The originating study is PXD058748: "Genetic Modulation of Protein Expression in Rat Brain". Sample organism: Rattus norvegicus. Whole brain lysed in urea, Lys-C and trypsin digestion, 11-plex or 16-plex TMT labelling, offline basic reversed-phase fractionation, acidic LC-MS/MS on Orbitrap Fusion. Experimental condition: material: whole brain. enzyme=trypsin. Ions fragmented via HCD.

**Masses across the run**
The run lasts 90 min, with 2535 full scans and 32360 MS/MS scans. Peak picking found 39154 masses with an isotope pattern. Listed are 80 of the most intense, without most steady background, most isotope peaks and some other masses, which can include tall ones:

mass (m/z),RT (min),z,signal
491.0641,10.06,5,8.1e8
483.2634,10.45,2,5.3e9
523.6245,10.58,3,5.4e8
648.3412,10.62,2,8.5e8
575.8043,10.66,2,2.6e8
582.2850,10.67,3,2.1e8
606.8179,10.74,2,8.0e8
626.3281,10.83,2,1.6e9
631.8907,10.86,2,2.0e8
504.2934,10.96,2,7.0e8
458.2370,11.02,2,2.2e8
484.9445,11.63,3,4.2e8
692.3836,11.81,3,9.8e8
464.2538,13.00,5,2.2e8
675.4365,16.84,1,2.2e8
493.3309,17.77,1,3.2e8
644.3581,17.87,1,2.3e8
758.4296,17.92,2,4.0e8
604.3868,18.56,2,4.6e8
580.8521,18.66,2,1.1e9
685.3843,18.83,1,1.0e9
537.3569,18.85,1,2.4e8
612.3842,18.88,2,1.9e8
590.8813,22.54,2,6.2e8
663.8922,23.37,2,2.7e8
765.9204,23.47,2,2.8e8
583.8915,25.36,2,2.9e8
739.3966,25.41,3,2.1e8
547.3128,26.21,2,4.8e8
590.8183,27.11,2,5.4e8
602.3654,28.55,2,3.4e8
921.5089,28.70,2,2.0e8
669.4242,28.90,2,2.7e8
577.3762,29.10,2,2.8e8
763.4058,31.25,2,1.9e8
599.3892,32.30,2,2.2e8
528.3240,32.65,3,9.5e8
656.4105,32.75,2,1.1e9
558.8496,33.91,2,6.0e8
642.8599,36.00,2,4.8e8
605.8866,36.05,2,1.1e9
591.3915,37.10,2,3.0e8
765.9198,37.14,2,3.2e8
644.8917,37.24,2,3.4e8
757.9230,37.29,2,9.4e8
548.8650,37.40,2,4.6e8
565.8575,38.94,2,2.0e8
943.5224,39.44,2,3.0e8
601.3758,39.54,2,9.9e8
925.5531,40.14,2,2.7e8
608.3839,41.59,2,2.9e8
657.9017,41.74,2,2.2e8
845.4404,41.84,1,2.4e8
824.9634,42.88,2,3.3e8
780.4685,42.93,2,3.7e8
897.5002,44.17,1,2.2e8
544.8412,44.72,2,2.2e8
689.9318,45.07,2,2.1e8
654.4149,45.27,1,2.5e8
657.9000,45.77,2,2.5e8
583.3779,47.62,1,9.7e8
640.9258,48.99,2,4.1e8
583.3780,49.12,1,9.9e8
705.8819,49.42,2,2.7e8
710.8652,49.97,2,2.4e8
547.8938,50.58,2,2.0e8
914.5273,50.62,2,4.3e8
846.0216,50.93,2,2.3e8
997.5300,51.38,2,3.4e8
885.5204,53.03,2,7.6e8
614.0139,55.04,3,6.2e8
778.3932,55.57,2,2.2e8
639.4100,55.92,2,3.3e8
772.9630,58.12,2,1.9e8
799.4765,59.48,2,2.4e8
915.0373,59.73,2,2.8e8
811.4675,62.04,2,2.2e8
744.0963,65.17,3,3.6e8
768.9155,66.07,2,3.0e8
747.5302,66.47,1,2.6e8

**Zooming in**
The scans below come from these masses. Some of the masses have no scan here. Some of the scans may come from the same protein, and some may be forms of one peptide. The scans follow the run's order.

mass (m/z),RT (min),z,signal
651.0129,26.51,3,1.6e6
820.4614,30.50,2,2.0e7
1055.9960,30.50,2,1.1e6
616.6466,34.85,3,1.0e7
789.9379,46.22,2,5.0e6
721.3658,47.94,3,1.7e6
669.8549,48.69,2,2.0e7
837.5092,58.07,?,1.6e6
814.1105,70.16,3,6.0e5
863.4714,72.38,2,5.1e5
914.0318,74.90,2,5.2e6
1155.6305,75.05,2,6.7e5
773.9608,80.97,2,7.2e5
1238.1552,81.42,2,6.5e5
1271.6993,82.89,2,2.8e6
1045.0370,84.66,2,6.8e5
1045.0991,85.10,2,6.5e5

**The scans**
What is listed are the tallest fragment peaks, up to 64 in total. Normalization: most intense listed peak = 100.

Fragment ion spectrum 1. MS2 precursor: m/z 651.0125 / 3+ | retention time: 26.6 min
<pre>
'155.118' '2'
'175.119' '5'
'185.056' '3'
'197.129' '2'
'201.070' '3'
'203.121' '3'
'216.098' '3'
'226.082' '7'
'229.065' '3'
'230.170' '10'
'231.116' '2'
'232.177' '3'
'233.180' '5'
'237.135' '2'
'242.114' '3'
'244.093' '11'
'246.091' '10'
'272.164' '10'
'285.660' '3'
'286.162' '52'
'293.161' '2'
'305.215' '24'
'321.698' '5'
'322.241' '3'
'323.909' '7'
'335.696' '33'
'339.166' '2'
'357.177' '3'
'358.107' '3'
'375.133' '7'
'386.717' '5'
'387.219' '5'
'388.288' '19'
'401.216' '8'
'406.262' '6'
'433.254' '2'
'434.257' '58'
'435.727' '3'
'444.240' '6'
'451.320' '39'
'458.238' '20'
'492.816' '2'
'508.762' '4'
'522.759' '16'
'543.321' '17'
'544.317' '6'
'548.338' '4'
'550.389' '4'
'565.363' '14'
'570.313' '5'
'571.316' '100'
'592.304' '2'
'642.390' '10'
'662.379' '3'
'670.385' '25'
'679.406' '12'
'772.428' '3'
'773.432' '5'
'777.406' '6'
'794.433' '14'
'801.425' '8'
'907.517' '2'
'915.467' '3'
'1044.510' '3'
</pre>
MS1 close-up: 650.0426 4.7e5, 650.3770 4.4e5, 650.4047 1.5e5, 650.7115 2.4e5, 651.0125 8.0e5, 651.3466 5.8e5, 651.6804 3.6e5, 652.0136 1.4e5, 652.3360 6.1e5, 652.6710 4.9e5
Proposed peptide: [+304.2071]-EHVMNEIDNNK[+304.2071] - 99%
Protein: Nucleobindin-2 (Nucb2, Q9JI85)
Peak labels: int. VM-CO (203.12); int. NE-CO (216.10); int. NE-H2O (226.08); int. VM (231.12); int. HV (237.14); int. NE (244.09); int. MN (246.09); b2++ (286.16); tag ion (305.22); b3++ (335.70); int. NEI-H2O (339.17); int. NEI (357.18); int. MNE (375.13); b4++ (401.22); a1+ (406.26); b1+ (434.26); y1+ (451.32); b5++ (458.24); b6++ (522.76); a2+ (543.32); y2-NH3+ (548.34); y2+ (565.36); b2+ (571.32); a3+ (642.39); y3-NH3+ (662.38); b3+ (670.39); y3+ (679.41); a4+ (773.43); y4-NH3+ (777.41); y4+ (794.43); b4+ (801.43); y5+ (907.52); b5+ (915.47); b6+ (1044.51)

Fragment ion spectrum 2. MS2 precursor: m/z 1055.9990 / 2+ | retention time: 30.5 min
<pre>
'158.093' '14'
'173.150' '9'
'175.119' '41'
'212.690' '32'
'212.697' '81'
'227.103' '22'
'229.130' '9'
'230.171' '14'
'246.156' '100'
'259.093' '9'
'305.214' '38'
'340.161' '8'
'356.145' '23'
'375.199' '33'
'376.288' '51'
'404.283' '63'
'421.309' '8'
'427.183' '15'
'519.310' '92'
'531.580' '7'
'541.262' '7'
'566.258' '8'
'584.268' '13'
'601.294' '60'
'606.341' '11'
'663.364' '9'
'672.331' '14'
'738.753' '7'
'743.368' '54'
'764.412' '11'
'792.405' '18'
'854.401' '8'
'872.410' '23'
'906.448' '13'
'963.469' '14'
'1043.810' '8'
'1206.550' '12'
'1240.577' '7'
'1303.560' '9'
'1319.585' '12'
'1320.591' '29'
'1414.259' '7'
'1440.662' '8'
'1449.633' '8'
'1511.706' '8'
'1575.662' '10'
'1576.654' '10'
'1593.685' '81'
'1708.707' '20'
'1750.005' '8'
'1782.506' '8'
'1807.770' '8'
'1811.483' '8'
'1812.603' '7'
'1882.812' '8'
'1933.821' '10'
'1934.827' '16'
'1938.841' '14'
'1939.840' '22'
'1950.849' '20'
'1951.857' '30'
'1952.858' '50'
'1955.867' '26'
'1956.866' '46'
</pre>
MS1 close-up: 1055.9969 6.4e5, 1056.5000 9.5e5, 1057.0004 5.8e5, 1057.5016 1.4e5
Proposed peptide: [+304.2071]-VDSGENGFEEAAPEEAR - 99%
Protein: Chloride intracellular channel protein 6 (Clic6, Q811Q2)
Peak labels: y1-NH3+ (158.09); y1+ (175.12); int. PE (227.10); y2-NH3+ (229.13); y2+ (246.16); int. EE (259.09); tag ion (305.21); int. PEE (356.15); y3+ (375.20); a1+ (376.29); b1+ (404.28); int. APEE (427.18); b2+ (519.31); y5-NH3+ (584.27); y5+ (601.29); b3+ (606.34); b4+ (663.36); y6+ (672.33); y7+ (743.37); a5+ (764.41); b5+ (792.41); y8-H2O+ (854.40); y8+ (872.41); b6+ (906.45); b7+ (963.47); y12+ (1319.59); y15-NH3+ (1575.66); y15-NH3+ 13C (1576.65)

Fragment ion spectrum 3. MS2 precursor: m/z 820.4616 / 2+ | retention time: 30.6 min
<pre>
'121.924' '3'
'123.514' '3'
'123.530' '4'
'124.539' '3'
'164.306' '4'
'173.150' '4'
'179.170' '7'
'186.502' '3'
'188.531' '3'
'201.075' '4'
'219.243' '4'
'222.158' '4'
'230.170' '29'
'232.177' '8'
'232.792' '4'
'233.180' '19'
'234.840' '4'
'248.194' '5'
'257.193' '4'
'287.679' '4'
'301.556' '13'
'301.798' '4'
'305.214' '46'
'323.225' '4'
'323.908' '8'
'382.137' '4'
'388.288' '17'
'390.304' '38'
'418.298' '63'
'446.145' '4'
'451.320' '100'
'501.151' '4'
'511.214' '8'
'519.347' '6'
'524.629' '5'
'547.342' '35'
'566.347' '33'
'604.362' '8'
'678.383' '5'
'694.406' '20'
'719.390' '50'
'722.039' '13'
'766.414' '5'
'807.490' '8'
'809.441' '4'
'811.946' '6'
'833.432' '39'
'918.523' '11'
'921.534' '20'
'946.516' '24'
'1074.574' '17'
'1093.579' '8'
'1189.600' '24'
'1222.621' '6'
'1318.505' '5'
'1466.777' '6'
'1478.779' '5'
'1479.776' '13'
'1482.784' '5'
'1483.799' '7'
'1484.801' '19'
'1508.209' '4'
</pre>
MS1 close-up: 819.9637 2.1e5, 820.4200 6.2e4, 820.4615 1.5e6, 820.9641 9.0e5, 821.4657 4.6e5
Proposed peptide: [+304.2071]-LEGDNIQDK[+304.2071] - 99%
Protein: Staphylococcal nuclease domain-containing protein 1 (Snd1, Q66X93)
Peak labels: tag ion (305.21); a1+ (390.30); b1+ (418.30); y1+ (451.32); a2+ (519.35); b2+ (547.34); y2+ (566.35); b3+ (604.36); y3+ (694.41); b4+ (719.39); y4+ (807.49); p-NH3++ (811.95); b5+ (833.43); a6+ (918.52); y5+ (921.53); b6+ (946.52); b7+ (1074.57); y7+ (1093.58); b8+ (1189.60); y8+ (1222.62)

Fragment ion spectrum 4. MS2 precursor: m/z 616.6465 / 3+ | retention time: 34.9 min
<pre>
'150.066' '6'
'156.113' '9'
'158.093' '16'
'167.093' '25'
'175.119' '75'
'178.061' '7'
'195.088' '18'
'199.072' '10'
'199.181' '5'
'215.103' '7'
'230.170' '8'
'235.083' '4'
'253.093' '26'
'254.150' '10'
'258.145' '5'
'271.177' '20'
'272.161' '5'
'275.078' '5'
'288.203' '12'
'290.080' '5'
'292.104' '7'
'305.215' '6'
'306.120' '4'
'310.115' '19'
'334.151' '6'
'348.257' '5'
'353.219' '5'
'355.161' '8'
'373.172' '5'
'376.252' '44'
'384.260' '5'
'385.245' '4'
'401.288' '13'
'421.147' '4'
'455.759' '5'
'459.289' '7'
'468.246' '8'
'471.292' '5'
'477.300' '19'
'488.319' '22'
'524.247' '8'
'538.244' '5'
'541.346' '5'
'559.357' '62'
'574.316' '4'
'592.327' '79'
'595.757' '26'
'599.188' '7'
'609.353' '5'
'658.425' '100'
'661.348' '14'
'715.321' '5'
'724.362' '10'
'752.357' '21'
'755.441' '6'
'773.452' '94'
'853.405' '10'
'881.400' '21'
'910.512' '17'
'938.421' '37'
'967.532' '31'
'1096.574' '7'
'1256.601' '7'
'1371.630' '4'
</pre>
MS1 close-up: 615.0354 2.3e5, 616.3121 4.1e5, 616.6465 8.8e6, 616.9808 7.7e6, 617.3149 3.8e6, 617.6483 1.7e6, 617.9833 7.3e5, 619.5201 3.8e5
Proposed peptide: [+304.2071]-ATDC[+57.0215]EGHDVASLLR - 99%
Protein: Hexokinase-1 (Hk1, P05708)
Peak labels: y1-NH3+ (158.09); int. GH-CO (167.09); y1+ (175.12); int. GH (195.09); int. DV (215.10); int. HD (253.09); int. ASL-H2O (254.15); int. VAS (258.15); y2-NH3+ (271.18); int. ASL (272.16); y2+ (288.20); int. C[+57.0215]E (290.08); tag ion (305.22); int. GHD (310.12); a1+ (348.26); int. DVAS (373.17); b1+ (376.25); y3-NH3+ (384.26); int. ASLL (385.25); y3+ (401.29); y8++ (455.76); b2-H2O+ (459.29); y4-NH3+ (471.29); b2+ (477.30); y4+ (488.32); b7++ (538.24); y5-H2O+ (541.35); y5+ (559.36); b3-H2O+ (574.32); b3+ (592.33); b8++ (595.76); y6+ (658.43); b11-H2O++ (715.32); a4+ (724.36); b4+ (752.36); y7-H2O+ (755.44); y7+ (773.45); a5+ (853.41); b5+ (881.40); y8+ (910.51); b6+ (938.42); y9+ (967.53); y10+ (1096.57); y11+ (1256.60); y12+ (1371.63)

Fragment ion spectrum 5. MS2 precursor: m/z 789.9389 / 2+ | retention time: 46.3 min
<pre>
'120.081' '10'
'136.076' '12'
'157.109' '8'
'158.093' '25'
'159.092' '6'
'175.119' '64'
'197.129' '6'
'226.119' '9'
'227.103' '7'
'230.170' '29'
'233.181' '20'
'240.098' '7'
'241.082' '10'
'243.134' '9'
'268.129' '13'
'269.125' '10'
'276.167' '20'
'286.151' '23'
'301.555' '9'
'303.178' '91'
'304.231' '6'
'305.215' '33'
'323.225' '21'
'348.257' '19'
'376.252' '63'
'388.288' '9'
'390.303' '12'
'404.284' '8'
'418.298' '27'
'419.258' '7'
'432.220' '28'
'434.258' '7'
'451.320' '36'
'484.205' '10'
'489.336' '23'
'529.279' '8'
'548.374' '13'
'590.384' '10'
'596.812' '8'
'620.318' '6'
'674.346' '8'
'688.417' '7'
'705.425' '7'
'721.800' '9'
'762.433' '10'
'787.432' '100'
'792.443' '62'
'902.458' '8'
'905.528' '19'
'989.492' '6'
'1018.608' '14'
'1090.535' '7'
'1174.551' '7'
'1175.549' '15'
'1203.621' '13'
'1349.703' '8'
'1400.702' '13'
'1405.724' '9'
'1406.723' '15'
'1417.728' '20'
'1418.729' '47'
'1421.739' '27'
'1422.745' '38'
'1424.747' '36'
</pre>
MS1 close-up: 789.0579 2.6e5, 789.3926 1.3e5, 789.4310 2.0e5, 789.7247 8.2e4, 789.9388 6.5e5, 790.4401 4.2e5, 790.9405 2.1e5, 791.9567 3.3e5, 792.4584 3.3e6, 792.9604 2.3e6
Proposed peptide: [+304.2071]-ALTSDILEEQR - 99%
Protein: Ribosyldihydronicotinamide dehydrogenase [quinone] (Nqo2, Q6AY80)
Peak labels: y1-H2O+ (157.11); y1-NH3+ (158.09); y1+ (175.12); int. LE (243.13); y2-NH3+ (286.15); y2+ (303.18); tag ion (305.22); a1+ (348.26); b1+ (376.25); y3+ (432.22); b2+ (489.34); b3+ (590.38); y5+ (674.35); y6+ (787.43); b5+ (792.44); y7+ (902.46); b6+ (905.53); y8+ (989.49); b7+ (1018.61); y9+ (1090.54); y10+ (1203.62)

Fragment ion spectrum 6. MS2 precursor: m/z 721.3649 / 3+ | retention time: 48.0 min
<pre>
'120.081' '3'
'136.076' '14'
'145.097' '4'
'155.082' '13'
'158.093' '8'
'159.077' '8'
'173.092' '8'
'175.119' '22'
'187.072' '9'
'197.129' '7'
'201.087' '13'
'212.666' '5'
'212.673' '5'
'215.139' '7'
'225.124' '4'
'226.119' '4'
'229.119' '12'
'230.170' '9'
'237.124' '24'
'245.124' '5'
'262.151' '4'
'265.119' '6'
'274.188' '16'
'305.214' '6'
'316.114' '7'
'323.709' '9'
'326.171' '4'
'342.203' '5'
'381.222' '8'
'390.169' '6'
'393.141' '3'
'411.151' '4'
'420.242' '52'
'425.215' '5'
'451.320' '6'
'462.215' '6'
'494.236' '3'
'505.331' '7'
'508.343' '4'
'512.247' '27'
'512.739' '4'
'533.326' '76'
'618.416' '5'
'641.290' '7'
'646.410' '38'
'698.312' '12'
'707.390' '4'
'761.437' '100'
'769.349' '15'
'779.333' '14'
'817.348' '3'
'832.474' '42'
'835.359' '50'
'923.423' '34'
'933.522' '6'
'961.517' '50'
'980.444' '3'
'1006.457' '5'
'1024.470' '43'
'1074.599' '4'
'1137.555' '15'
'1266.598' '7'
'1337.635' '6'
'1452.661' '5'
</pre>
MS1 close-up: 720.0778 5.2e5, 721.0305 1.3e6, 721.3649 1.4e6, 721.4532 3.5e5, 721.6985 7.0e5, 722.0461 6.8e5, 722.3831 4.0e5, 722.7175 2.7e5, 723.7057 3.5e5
Proposed peptide: [+304.2071]-DLLDAELTAM[+15.9949]AGESYSR - 90%
Protein: Serine/threonine-protein kinase mTOR (Mtor, P42346)
Peak labels: imm(Y) (136.08); int. TA-CO (145.10); int. TA-H2O (155.08); y1-NH3+ (158.09); int. DA-CO (159.08); int. TA (173.09); y1+ (175.12); int. DA (187.07); int. LT-H2O (197.13); int. AE (201.09); int. LT (215.14); int. LD (229.12); y2-NH3+ (245.12); y2+ (262.15); tag ion (305.21); int. DAE (316.11); int. LLD (342.20); b1+ (420.24); y3+ (425.22); y4-H2O+ (494.24); a2+ (505.33); y4+ (512.25); b2+ (533.33); a3+ (618.42); y5+ (641.29); b3+ (646.41); y6+ (698.31); b4+ (761.44); y7+ (769.35); b5+ (832.47); y9-CH4SO+ (923.42); a6+ (933.52); b6+ (961.52); y10-CH4SO+ (1024.47); b7+ (1074.60); y11-CH4SO+ (1137.56); y12-CH4SO+ (1266.60); y13-CH4SO+ (1337.64); y14-CH4SO+ (1452.66)

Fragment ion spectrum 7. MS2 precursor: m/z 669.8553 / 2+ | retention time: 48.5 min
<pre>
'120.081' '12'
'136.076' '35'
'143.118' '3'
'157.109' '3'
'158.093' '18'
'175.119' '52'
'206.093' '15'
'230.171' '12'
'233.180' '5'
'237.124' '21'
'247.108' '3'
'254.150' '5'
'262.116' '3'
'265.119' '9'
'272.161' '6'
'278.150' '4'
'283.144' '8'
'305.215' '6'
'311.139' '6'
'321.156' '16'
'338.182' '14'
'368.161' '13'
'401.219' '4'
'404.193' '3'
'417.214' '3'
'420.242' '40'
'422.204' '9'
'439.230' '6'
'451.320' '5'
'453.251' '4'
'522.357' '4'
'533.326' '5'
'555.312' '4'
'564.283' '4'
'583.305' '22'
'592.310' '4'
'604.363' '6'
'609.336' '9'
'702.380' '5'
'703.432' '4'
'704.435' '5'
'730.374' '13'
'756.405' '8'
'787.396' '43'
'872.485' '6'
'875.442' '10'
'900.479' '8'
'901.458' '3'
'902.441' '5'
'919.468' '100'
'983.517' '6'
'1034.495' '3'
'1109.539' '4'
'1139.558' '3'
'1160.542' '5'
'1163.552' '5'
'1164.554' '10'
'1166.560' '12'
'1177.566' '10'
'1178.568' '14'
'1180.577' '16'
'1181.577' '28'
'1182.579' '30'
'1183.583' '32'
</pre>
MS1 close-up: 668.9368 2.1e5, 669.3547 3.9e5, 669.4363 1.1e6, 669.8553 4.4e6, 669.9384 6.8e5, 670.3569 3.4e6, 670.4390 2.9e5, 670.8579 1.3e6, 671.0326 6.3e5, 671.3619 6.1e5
Proposed peptide: [+304.2071]-DYFGLTYR - 99%
Protein: Erythrocyte membrane protein band 4.1-like 3 (Epb41l3, A6KF70)
Peak labels: imm(F) (120.08); imm(Y) (136.08); y1-H2O+ (157.11); y1-NH3+ (158.09); y1+ (175.12); int. TY-CO (237.12); int. TY-H2O (247.11); int. GLT-H2O (254.15); int. TY (265.12); int. GLT (272.16); int. YF-CO (283.14); tag ion (305.22); int. YF (311.14); y2-NH3+ (321.16); y2+ (338.18); int. YFG (368.16); b1+ (420.24); y3-NH3+ (422.20); y3+ (439.23); a2+ (555.31); b2+ (583.31); y5-NH3+ (592.31); y5+ (609.34); a3+ (702.38); b3+ (730.37); y6+ (756.41); b4+ (787.40); a5+ (872.49); b5+ (900.48); y7-H2O+ (901.46); y7-NH3+ (902.44); y7+ (919.47); b6-H2O+ (983.52)

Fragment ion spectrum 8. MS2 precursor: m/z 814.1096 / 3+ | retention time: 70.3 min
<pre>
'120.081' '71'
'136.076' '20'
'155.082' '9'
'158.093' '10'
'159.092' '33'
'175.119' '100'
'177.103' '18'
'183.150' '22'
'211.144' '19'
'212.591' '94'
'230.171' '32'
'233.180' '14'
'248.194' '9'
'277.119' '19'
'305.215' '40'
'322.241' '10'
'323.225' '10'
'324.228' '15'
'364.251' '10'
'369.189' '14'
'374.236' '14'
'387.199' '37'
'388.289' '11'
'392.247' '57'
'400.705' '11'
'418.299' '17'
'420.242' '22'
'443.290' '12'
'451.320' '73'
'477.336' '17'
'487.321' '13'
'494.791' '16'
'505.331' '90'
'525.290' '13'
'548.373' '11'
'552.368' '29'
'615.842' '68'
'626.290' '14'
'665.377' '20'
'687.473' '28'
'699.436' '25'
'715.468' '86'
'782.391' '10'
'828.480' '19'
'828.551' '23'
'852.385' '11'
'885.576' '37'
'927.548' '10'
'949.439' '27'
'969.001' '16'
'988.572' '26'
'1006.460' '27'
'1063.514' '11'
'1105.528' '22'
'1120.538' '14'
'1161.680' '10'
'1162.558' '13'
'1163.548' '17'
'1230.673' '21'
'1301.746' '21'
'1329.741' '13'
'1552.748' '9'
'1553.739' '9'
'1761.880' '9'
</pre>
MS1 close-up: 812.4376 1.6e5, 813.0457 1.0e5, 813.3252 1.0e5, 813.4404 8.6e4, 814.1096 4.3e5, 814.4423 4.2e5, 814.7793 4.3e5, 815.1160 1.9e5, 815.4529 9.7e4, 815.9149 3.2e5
Proposed peptide: [+304.2071]-SLPLIGFEVGPPEAGERPDR - 90%
Protein: FYVE, RhoGEF and PH domain-containing protein 1 (Fgd1, A0A8I5ZMG2)
Peak labels: imm(F) (120.08); int. GP (155.08); y1-NH3+ (158.09); y1+ (175.12); int. LP-CO (183.15); int. LP (211.14); int. FE (277.12); tag ion (305.22); int. LPL (324.23); a1+ (364.25); y3-H2O+ (369.19); y3+ (387.20); b1+ (392.25); y7++ (400.71); a2+ (477.34); b2-H2O+ (487.32); b2+ (505.33); y4-H2O+ (525.29); a4+ (687.47); b4+ (715.47); y7-H2O+ (782.39); b5+ (828.55); b6+ (885.58); b8+ (1161.68); y11-H2O+ (1162.56); y11-NH3+ (1163.55)

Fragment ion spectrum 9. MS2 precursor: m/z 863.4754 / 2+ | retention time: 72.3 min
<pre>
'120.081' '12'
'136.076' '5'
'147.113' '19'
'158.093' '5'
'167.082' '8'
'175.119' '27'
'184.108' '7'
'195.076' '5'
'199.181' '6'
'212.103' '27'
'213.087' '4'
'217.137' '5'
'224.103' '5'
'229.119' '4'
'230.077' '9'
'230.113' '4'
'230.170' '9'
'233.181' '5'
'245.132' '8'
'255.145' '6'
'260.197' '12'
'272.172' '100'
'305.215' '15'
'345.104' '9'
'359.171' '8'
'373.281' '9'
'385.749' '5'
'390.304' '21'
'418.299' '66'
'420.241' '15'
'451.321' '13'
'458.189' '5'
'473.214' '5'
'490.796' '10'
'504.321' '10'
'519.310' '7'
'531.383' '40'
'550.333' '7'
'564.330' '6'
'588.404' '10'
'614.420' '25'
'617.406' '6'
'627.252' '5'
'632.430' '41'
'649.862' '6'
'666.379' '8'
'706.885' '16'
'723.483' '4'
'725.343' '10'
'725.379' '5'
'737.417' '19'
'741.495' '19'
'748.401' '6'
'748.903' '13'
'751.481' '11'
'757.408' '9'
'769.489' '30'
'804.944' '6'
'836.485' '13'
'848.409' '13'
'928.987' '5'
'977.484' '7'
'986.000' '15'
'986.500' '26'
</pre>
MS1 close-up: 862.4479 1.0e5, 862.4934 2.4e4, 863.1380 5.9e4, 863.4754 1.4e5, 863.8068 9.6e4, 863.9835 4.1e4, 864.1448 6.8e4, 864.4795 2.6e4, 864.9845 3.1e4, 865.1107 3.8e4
Proposed peptide: [+304.2071]-DVFAVYGIAVDPR - 99%
Protein: DNA-directed RNA polymerase I subunit RPA1 (Polr1a, O54889)
Peak labels: imm(F) (120.08); imm(Y) (136.08); y1-NH3+ (158.09); y1+ (175.12); y2-NH3+ (255.15); y2+ (272.17); tag ion (305.22); b1+ (420.24); b2+ (519.31); b3+ (666.38); b4+ (737.42); b5+ (836.49)

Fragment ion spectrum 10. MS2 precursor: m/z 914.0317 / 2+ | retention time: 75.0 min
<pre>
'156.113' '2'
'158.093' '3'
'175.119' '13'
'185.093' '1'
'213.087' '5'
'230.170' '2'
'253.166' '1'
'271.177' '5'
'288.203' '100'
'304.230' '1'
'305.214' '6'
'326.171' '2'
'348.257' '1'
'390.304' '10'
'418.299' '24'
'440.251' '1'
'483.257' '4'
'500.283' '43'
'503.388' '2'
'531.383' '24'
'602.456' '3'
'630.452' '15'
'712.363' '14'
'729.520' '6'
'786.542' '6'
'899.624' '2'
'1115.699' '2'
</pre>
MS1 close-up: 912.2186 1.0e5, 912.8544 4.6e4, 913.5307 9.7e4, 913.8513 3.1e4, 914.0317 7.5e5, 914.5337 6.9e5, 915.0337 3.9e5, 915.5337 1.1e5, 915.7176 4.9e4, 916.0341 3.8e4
Proposed peptide: [+304.2071]-LLVVGITDPDPDIR - 99%
Protein: Serine/threonine-protein kinase mTOR (Mtor, P42346)
Peak labels: y1-NH3+ (158.09); y1+ (175.12); int. DP-CO (185.09); int. DP (213.09); y2-NH3+ (271.18); y2+ (288.20); tag ion (305.21); int. PDI (326.17); a1+ (390.30); b1+ (418.30); y4-NH3+ (483.26); y4+ (500.28); a2+ (503.39); b2+ (531.38); a3+ (602.46); b3+ (630.45); y6+ (712.36); b4+ (729.52); b5+ (786.54); b6+ (899.62); b8+ (1115.70)

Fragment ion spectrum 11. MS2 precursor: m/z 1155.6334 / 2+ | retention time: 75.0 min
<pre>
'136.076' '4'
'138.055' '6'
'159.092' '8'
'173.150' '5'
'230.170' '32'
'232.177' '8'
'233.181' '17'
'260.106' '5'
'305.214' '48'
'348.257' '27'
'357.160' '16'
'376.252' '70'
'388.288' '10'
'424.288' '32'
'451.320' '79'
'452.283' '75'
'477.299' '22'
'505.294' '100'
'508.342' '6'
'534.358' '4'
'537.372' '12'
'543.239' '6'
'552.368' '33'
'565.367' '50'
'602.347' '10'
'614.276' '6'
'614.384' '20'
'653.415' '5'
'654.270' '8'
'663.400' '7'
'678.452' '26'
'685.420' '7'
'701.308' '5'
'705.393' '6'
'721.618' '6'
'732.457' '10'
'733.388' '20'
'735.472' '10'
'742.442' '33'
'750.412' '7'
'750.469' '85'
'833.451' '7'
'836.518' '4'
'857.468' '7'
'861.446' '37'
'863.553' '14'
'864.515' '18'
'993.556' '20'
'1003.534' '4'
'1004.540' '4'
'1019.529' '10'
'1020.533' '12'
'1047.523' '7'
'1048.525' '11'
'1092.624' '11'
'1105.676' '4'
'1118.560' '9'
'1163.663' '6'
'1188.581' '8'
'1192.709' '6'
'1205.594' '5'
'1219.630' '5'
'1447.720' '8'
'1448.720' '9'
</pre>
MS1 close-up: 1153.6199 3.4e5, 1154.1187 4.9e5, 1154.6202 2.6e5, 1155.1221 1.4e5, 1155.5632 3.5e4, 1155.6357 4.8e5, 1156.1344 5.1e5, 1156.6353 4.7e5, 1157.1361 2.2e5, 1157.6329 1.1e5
Proposed peptide: [+304.2071]-AEPMQWASLELPTTK[+304.2071] - 99%
Protein: Cysteine and histidine-rich domain-containing protein 1 (Chordc1, D4A4T9)
Peak labels: imm(W) (159.09); int. MQ (260.11); tag ion (305.21); a1+ (348.26); int. PMQ (357.16); b1+ (376.25); y1+ (451.32); a2+ (477.30); b2+ (505.29); y2-H2O+ (534.36); int. PMQW (543.24); y2+ (552.37); b3+ (602.35); int. PMQWA (614.28); y3+ (653.42); int. PMQWAS (701.31); a4+ (705.39); y4-H2O+ (732.46); b4+ (733.39); y4+ (750.47); a5+ (833.45); b5+ (861.45); y5+ (863.55); a6+ (1019.53); a6+ 13C (1020.53); b6+ (1047.52); y7+ (1105.68); b7+ (1118.56); y8+ (1192.71); b8+ (1205.59); b10+ (1447.72); b10+ 13C (1448.72)

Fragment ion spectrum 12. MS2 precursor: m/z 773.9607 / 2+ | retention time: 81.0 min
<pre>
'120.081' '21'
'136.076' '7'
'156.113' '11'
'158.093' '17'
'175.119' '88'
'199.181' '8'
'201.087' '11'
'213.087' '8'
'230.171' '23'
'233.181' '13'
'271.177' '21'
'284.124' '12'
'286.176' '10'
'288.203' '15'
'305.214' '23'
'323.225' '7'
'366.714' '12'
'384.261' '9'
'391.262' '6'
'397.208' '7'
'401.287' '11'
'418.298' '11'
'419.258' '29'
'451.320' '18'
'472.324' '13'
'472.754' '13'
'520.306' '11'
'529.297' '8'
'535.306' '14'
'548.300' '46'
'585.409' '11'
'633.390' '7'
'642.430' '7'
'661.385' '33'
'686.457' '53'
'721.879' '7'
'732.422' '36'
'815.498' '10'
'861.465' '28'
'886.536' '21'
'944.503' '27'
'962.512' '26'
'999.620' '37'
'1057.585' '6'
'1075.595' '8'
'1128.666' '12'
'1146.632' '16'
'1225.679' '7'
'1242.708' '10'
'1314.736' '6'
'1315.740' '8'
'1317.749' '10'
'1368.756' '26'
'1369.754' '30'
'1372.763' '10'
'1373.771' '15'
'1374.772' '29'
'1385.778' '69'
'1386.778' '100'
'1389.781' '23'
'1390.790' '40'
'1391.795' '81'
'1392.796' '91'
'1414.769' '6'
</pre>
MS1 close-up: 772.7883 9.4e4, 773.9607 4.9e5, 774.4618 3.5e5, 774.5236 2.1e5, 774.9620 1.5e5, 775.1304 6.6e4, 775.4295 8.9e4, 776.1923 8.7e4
Proposed peptide: [+304.2071]-NELAETLALLR - 99%
Protein: Remodeling and spacing factor 1 (Rsf1, D3ZGQ8)
Peak labels: y1-NH3+ (158.09); y1+ (175.12); int. AE (201.09); y2-NH3+ (271.18); int. TLA (286.18); y2+ (288.20); tag ion (305.21); y3-NH3+ (384.26); a1+ (391.26); y3+ (401.29); b1+ (419.26); y4+ (472.32); a2+ (520.31); b2+ (548.30); y5+ (585.41); a3+ (633.39); b3+ (661.39); y6+ (686.46); b4+ (732.42); y7+ (815.50); b5+ (861.47); y8+ (886.54); b6-H2O+ (944.50); b6+ (962.51); y9+ (999.62); b7-H2O+ (1057.59); b7+ (1075.60); y10+ (1128.67); b8+ (1146.63)

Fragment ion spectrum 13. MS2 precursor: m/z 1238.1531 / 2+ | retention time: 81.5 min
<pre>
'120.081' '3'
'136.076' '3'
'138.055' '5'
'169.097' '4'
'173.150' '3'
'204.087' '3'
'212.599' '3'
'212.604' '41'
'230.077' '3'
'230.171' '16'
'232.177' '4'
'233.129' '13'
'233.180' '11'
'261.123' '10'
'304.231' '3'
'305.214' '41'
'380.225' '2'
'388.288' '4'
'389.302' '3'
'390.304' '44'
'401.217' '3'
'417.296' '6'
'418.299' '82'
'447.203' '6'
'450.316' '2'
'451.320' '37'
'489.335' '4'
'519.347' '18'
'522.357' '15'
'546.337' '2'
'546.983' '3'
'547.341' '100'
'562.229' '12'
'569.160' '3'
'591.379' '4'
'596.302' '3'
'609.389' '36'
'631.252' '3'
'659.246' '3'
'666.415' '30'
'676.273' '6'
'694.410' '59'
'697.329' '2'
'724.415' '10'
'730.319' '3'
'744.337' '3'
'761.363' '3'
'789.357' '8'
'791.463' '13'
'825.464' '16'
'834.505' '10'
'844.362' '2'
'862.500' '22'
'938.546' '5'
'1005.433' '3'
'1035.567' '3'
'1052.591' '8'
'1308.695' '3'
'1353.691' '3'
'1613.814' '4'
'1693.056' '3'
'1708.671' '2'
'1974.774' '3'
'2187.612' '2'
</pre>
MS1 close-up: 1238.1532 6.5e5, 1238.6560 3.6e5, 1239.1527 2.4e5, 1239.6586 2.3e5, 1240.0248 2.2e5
Proposed peptide: [+304.2071]-LEFPAPYWDNITDSAK[+304.2071] - 99%
Protein: Serine/threonine-protein kinase DCLK2 (Dclk2, Q5MPA9)
Peak labels: imm(F) (120.08); imm(Y) (136.08); int. PA (169.10); int. DN (230.08); int. PY-CO (233.13); int. PY (261.12); tag ion (305.21); a1+ (390.30); b1+ (418.30); int. PYW (447.20); y1+ (451.32); a2+ (519.35); y2+ (522.36); b2+ (547.34); int. PYWD (562.23); y3-H2O+ (591.38); y3+ (609.39); a3+ (666.42); int. PYWDN (676.27); b3+ (694.41); y4+ (724.42); int. PAPYWD (730.32); int. PYWDNI (789.36); b4+ (791.46); y5+ (825.46); a5+ (834.51); b5+ (862.50); y6+ (938.55); y7-NH3+ (1035.57); y7+ (1052.59); b8+ (1308.70); y9+ (1353.69); y11+ (1613.81)

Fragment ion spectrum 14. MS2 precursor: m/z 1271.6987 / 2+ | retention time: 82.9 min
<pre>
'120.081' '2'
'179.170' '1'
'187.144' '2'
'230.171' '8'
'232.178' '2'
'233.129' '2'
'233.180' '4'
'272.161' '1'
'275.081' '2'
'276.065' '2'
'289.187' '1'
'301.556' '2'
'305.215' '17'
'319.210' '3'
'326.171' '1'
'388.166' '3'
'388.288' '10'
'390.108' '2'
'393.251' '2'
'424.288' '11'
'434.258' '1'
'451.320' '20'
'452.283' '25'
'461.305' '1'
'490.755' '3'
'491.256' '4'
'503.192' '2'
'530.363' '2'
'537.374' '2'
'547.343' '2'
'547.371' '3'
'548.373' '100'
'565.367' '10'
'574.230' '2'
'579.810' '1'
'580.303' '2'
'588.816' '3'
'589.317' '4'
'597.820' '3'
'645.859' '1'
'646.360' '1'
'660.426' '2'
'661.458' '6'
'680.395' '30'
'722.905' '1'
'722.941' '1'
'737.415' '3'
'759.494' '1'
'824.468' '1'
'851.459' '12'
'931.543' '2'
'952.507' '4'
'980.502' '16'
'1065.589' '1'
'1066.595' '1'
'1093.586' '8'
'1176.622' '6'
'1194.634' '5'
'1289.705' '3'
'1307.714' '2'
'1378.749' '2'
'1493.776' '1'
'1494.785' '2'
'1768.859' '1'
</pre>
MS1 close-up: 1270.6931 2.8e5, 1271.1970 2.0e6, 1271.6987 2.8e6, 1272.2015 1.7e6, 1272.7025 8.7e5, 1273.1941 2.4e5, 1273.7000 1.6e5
Proposed peptide: [+304.2071]-FLDGNELTLADC[+57.0215]NLLPK[+304.2071] as its M+1 isotope - 90%
Peak labels: imm(F) (120.08); int. C[+57.0215]N (275.08); int. DC[+57.0215] (276.07); tag ion (305.22); int. C[+57.0215]NL (388.17); int. DC[+57.0215]N (390.11); a1+ (424.29); y1+ (451.32); b1+ (452.28); int. DC[+57.0215]NL (503.19); y2-H2O+ (530.36); a2+ (537.37); y2+ (548.37); b2+ (565.37); y3+ (661.46); b3+ (680.40); b4+ (737.42); b5+ (851.46); a6+ (952.51); b6+ (980.50); a7+ (1065.59); a7+ 13C (1066.60); b7+ (1093.59); b8-H2O+ (1176.62); b8+ (1194.63); b9-H2O+ (1289.71); b9+ (1307.71); b10+ (1378.75); b11+ (1493.78); b11+ 13C (1494.79)

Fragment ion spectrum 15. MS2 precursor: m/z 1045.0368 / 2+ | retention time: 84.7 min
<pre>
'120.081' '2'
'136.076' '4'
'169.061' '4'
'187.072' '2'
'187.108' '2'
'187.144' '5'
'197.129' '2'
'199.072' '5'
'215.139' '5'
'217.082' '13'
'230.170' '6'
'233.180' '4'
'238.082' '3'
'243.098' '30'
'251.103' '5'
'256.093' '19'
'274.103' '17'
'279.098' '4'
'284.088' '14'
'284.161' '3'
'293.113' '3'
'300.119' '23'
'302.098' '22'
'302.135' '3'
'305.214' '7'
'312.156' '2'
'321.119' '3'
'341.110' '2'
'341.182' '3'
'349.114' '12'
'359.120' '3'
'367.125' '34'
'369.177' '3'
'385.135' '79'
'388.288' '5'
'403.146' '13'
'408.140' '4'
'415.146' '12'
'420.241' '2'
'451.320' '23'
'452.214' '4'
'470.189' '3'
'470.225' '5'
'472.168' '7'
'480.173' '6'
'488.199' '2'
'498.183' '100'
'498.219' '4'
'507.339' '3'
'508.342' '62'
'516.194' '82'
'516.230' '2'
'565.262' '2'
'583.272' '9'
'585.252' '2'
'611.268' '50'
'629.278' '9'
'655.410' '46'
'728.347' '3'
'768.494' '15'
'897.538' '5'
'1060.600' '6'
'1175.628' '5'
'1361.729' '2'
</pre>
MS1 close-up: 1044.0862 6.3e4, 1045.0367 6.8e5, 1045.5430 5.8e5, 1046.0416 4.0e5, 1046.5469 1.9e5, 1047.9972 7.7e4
Proposed peptide: [+42.0106]-AEGDTLVSVDYEIFGK[+304.2071] - 99%
Protein: acylphosphatase (Acyp1, A0A0G2K899)
Peak labels: imm(F) (120.08); imm(Y) (136.08); int. EG-H2O (169.06); int. EG (187.07); int. VS (187.11); int. TL-CO (187.14); int. TL-H2O (197.13); int. DT-H2O (199.07); int. TL (215.14); int. DT (217.08); b2+ (243.10); int. DY-CO (251.10); int. GDT-H2O (256.09); int. GDT (274.10); int. DY (279.10); int. EGD-H2O (284.09); int. YE (293.11); b3+ (300.12); int. EGD (302.10); int. SVD (302.14); tag ion (305.21); int. EGDT (403.15); int. DYE (408.14); b4+ (415.15); y1+ (451.32); a5+ (488.20); b5-H2O+ (498.18); y2+ (508.34); b5+ (516.19); b6-H2O+ (611.27); b6+ (629.28); y3+ (655.41); b7+ (728.35); y4+ (768.49); y5+ (897.54); y6+ (1060.60); y7+ (1175.63); y9+ (1361.73)

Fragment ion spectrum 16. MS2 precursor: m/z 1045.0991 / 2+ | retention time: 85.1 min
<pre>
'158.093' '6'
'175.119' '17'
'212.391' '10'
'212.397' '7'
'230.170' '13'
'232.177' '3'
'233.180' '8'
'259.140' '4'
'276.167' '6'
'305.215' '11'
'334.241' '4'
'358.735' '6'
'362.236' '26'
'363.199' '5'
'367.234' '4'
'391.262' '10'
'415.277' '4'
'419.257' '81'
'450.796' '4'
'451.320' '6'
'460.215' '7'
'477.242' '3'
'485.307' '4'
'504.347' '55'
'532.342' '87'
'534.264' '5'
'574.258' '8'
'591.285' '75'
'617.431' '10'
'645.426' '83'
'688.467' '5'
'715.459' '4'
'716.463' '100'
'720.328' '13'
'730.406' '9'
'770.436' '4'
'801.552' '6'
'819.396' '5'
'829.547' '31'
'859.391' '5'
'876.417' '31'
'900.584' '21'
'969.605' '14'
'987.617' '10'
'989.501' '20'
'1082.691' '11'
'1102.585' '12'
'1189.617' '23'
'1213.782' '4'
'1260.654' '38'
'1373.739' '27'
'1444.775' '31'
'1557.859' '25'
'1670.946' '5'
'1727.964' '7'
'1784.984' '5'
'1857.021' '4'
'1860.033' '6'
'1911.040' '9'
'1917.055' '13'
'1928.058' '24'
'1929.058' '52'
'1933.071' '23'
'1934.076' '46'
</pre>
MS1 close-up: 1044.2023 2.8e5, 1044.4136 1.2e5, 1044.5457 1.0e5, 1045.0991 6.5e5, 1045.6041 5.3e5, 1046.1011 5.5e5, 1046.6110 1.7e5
Proposed peptide: [+304.2071]-GGILAIASLIGVEGGNSTR - 99%
Protein: Serine/threonine-protein kinase mTOR (Mtor, P42346)
Peak labels: y1-NH3+ (158.09); y1+ (175.12); y2-NH3+ (259.14); y2+ (276.17); tag ion (305.22); a1+ (334.24); b1+ (362.24); y3+ (363.20); a2+ (391.26); b2+ (419.26); y4-NH3+ (460.22); y4+ (477.24); a3+ (504.35); b3+ (532.34); y5+ (534.26); y6-NH3+ (574.26); y6+ (591.29); a4+ (617.43); b4+ (645.43); a5+ (688.47); b5+ (716.46); y7+ (720.33); a6+ (801.55); y8+ (819.40); b6+ (829.55); y9-NH3+ (859.39); y9+ (876.42); b7+ (900.58); b8-H2O+ (969.61); b8+ (987.62); y10+ (989.50); b9-H2O+ (1082.69); y11+ (1102.59); y12+ (1189.62); b10+ (1213.78); y13+ (1260.65); y14+ (1373.74); y15+ (1444.78); y16+ (1557.86); y17+ (1670.95); y18+ (1727.96)

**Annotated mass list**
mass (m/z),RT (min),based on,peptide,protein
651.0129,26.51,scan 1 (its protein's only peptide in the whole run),[+304.2071]-EHVMNEIDNNK[+304.2071],Nucb2 (rests on one peptide)
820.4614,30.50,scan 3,[+304.2071]-LEGDNIQDK[+304.2071],Snd1
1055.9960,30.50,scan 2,[+304.2071]-VDSGENGFEEAAPEEAR,Clic6
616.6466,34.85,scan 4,[+304.2071]-ATDC[+57.0215]EGHDVASLLR,Hk1
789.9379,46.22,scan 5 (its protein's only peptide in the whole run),[+304.2071]-ALTSDILEEQR,Nqo2 (rests on one peptide)
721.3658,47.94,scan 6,[+304.2071]-DLLDAELTAM[+15.9949]AGESYSR,Mtor
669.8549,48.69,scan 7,[+304.2071]-DYFGLTYR,Epb41l3
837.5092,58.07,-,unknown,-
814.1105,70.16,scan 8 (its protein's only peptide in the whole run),[+304.2071]-SLPLIGFEVGPPEAGERPDR,Fgd1 (rests on one peptide)
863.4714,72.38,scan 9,[+304.2071]-DVFAVYGIAVDPR,Polr1a
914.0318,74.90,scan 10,[+304.2071]-LLVVGITDPDPDIR,Mtor
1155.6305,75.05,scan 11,[+304.2071]-AEPMQWASLELPTTK[+304.2071],Chordc1
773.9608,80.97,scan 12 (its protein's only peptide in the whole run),[+304.2071]-NELAETLALLR,Rsf1 (rests on one peptide)
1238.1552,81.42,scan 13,[+304.2071]-LEFPAPYWDNITDSAK[+304.2071],Dclk2
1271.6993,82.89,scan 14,[+304.2071]-FLDGNELTLADC[+57.0215]NLLPK[+304.2071] as its M+1 isotope,-
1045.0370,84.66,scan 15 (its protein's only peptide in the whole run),[+42.0106]-AEGDTLVSVDYEIFGK[+304.2071],Acyp1 (rests on one peptide)
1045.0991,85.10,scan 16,[+304.2071]-GGILAIASLIGVEGGNSTR,Mtor

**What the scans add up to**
- Scans 6, 10 and 16: 3 peptides of Serine/threonine-protein kinase mTOR (Mtor, P42346). These scans cover residues 85-103, 659-672 and 1569-1585 of its 2549 residues.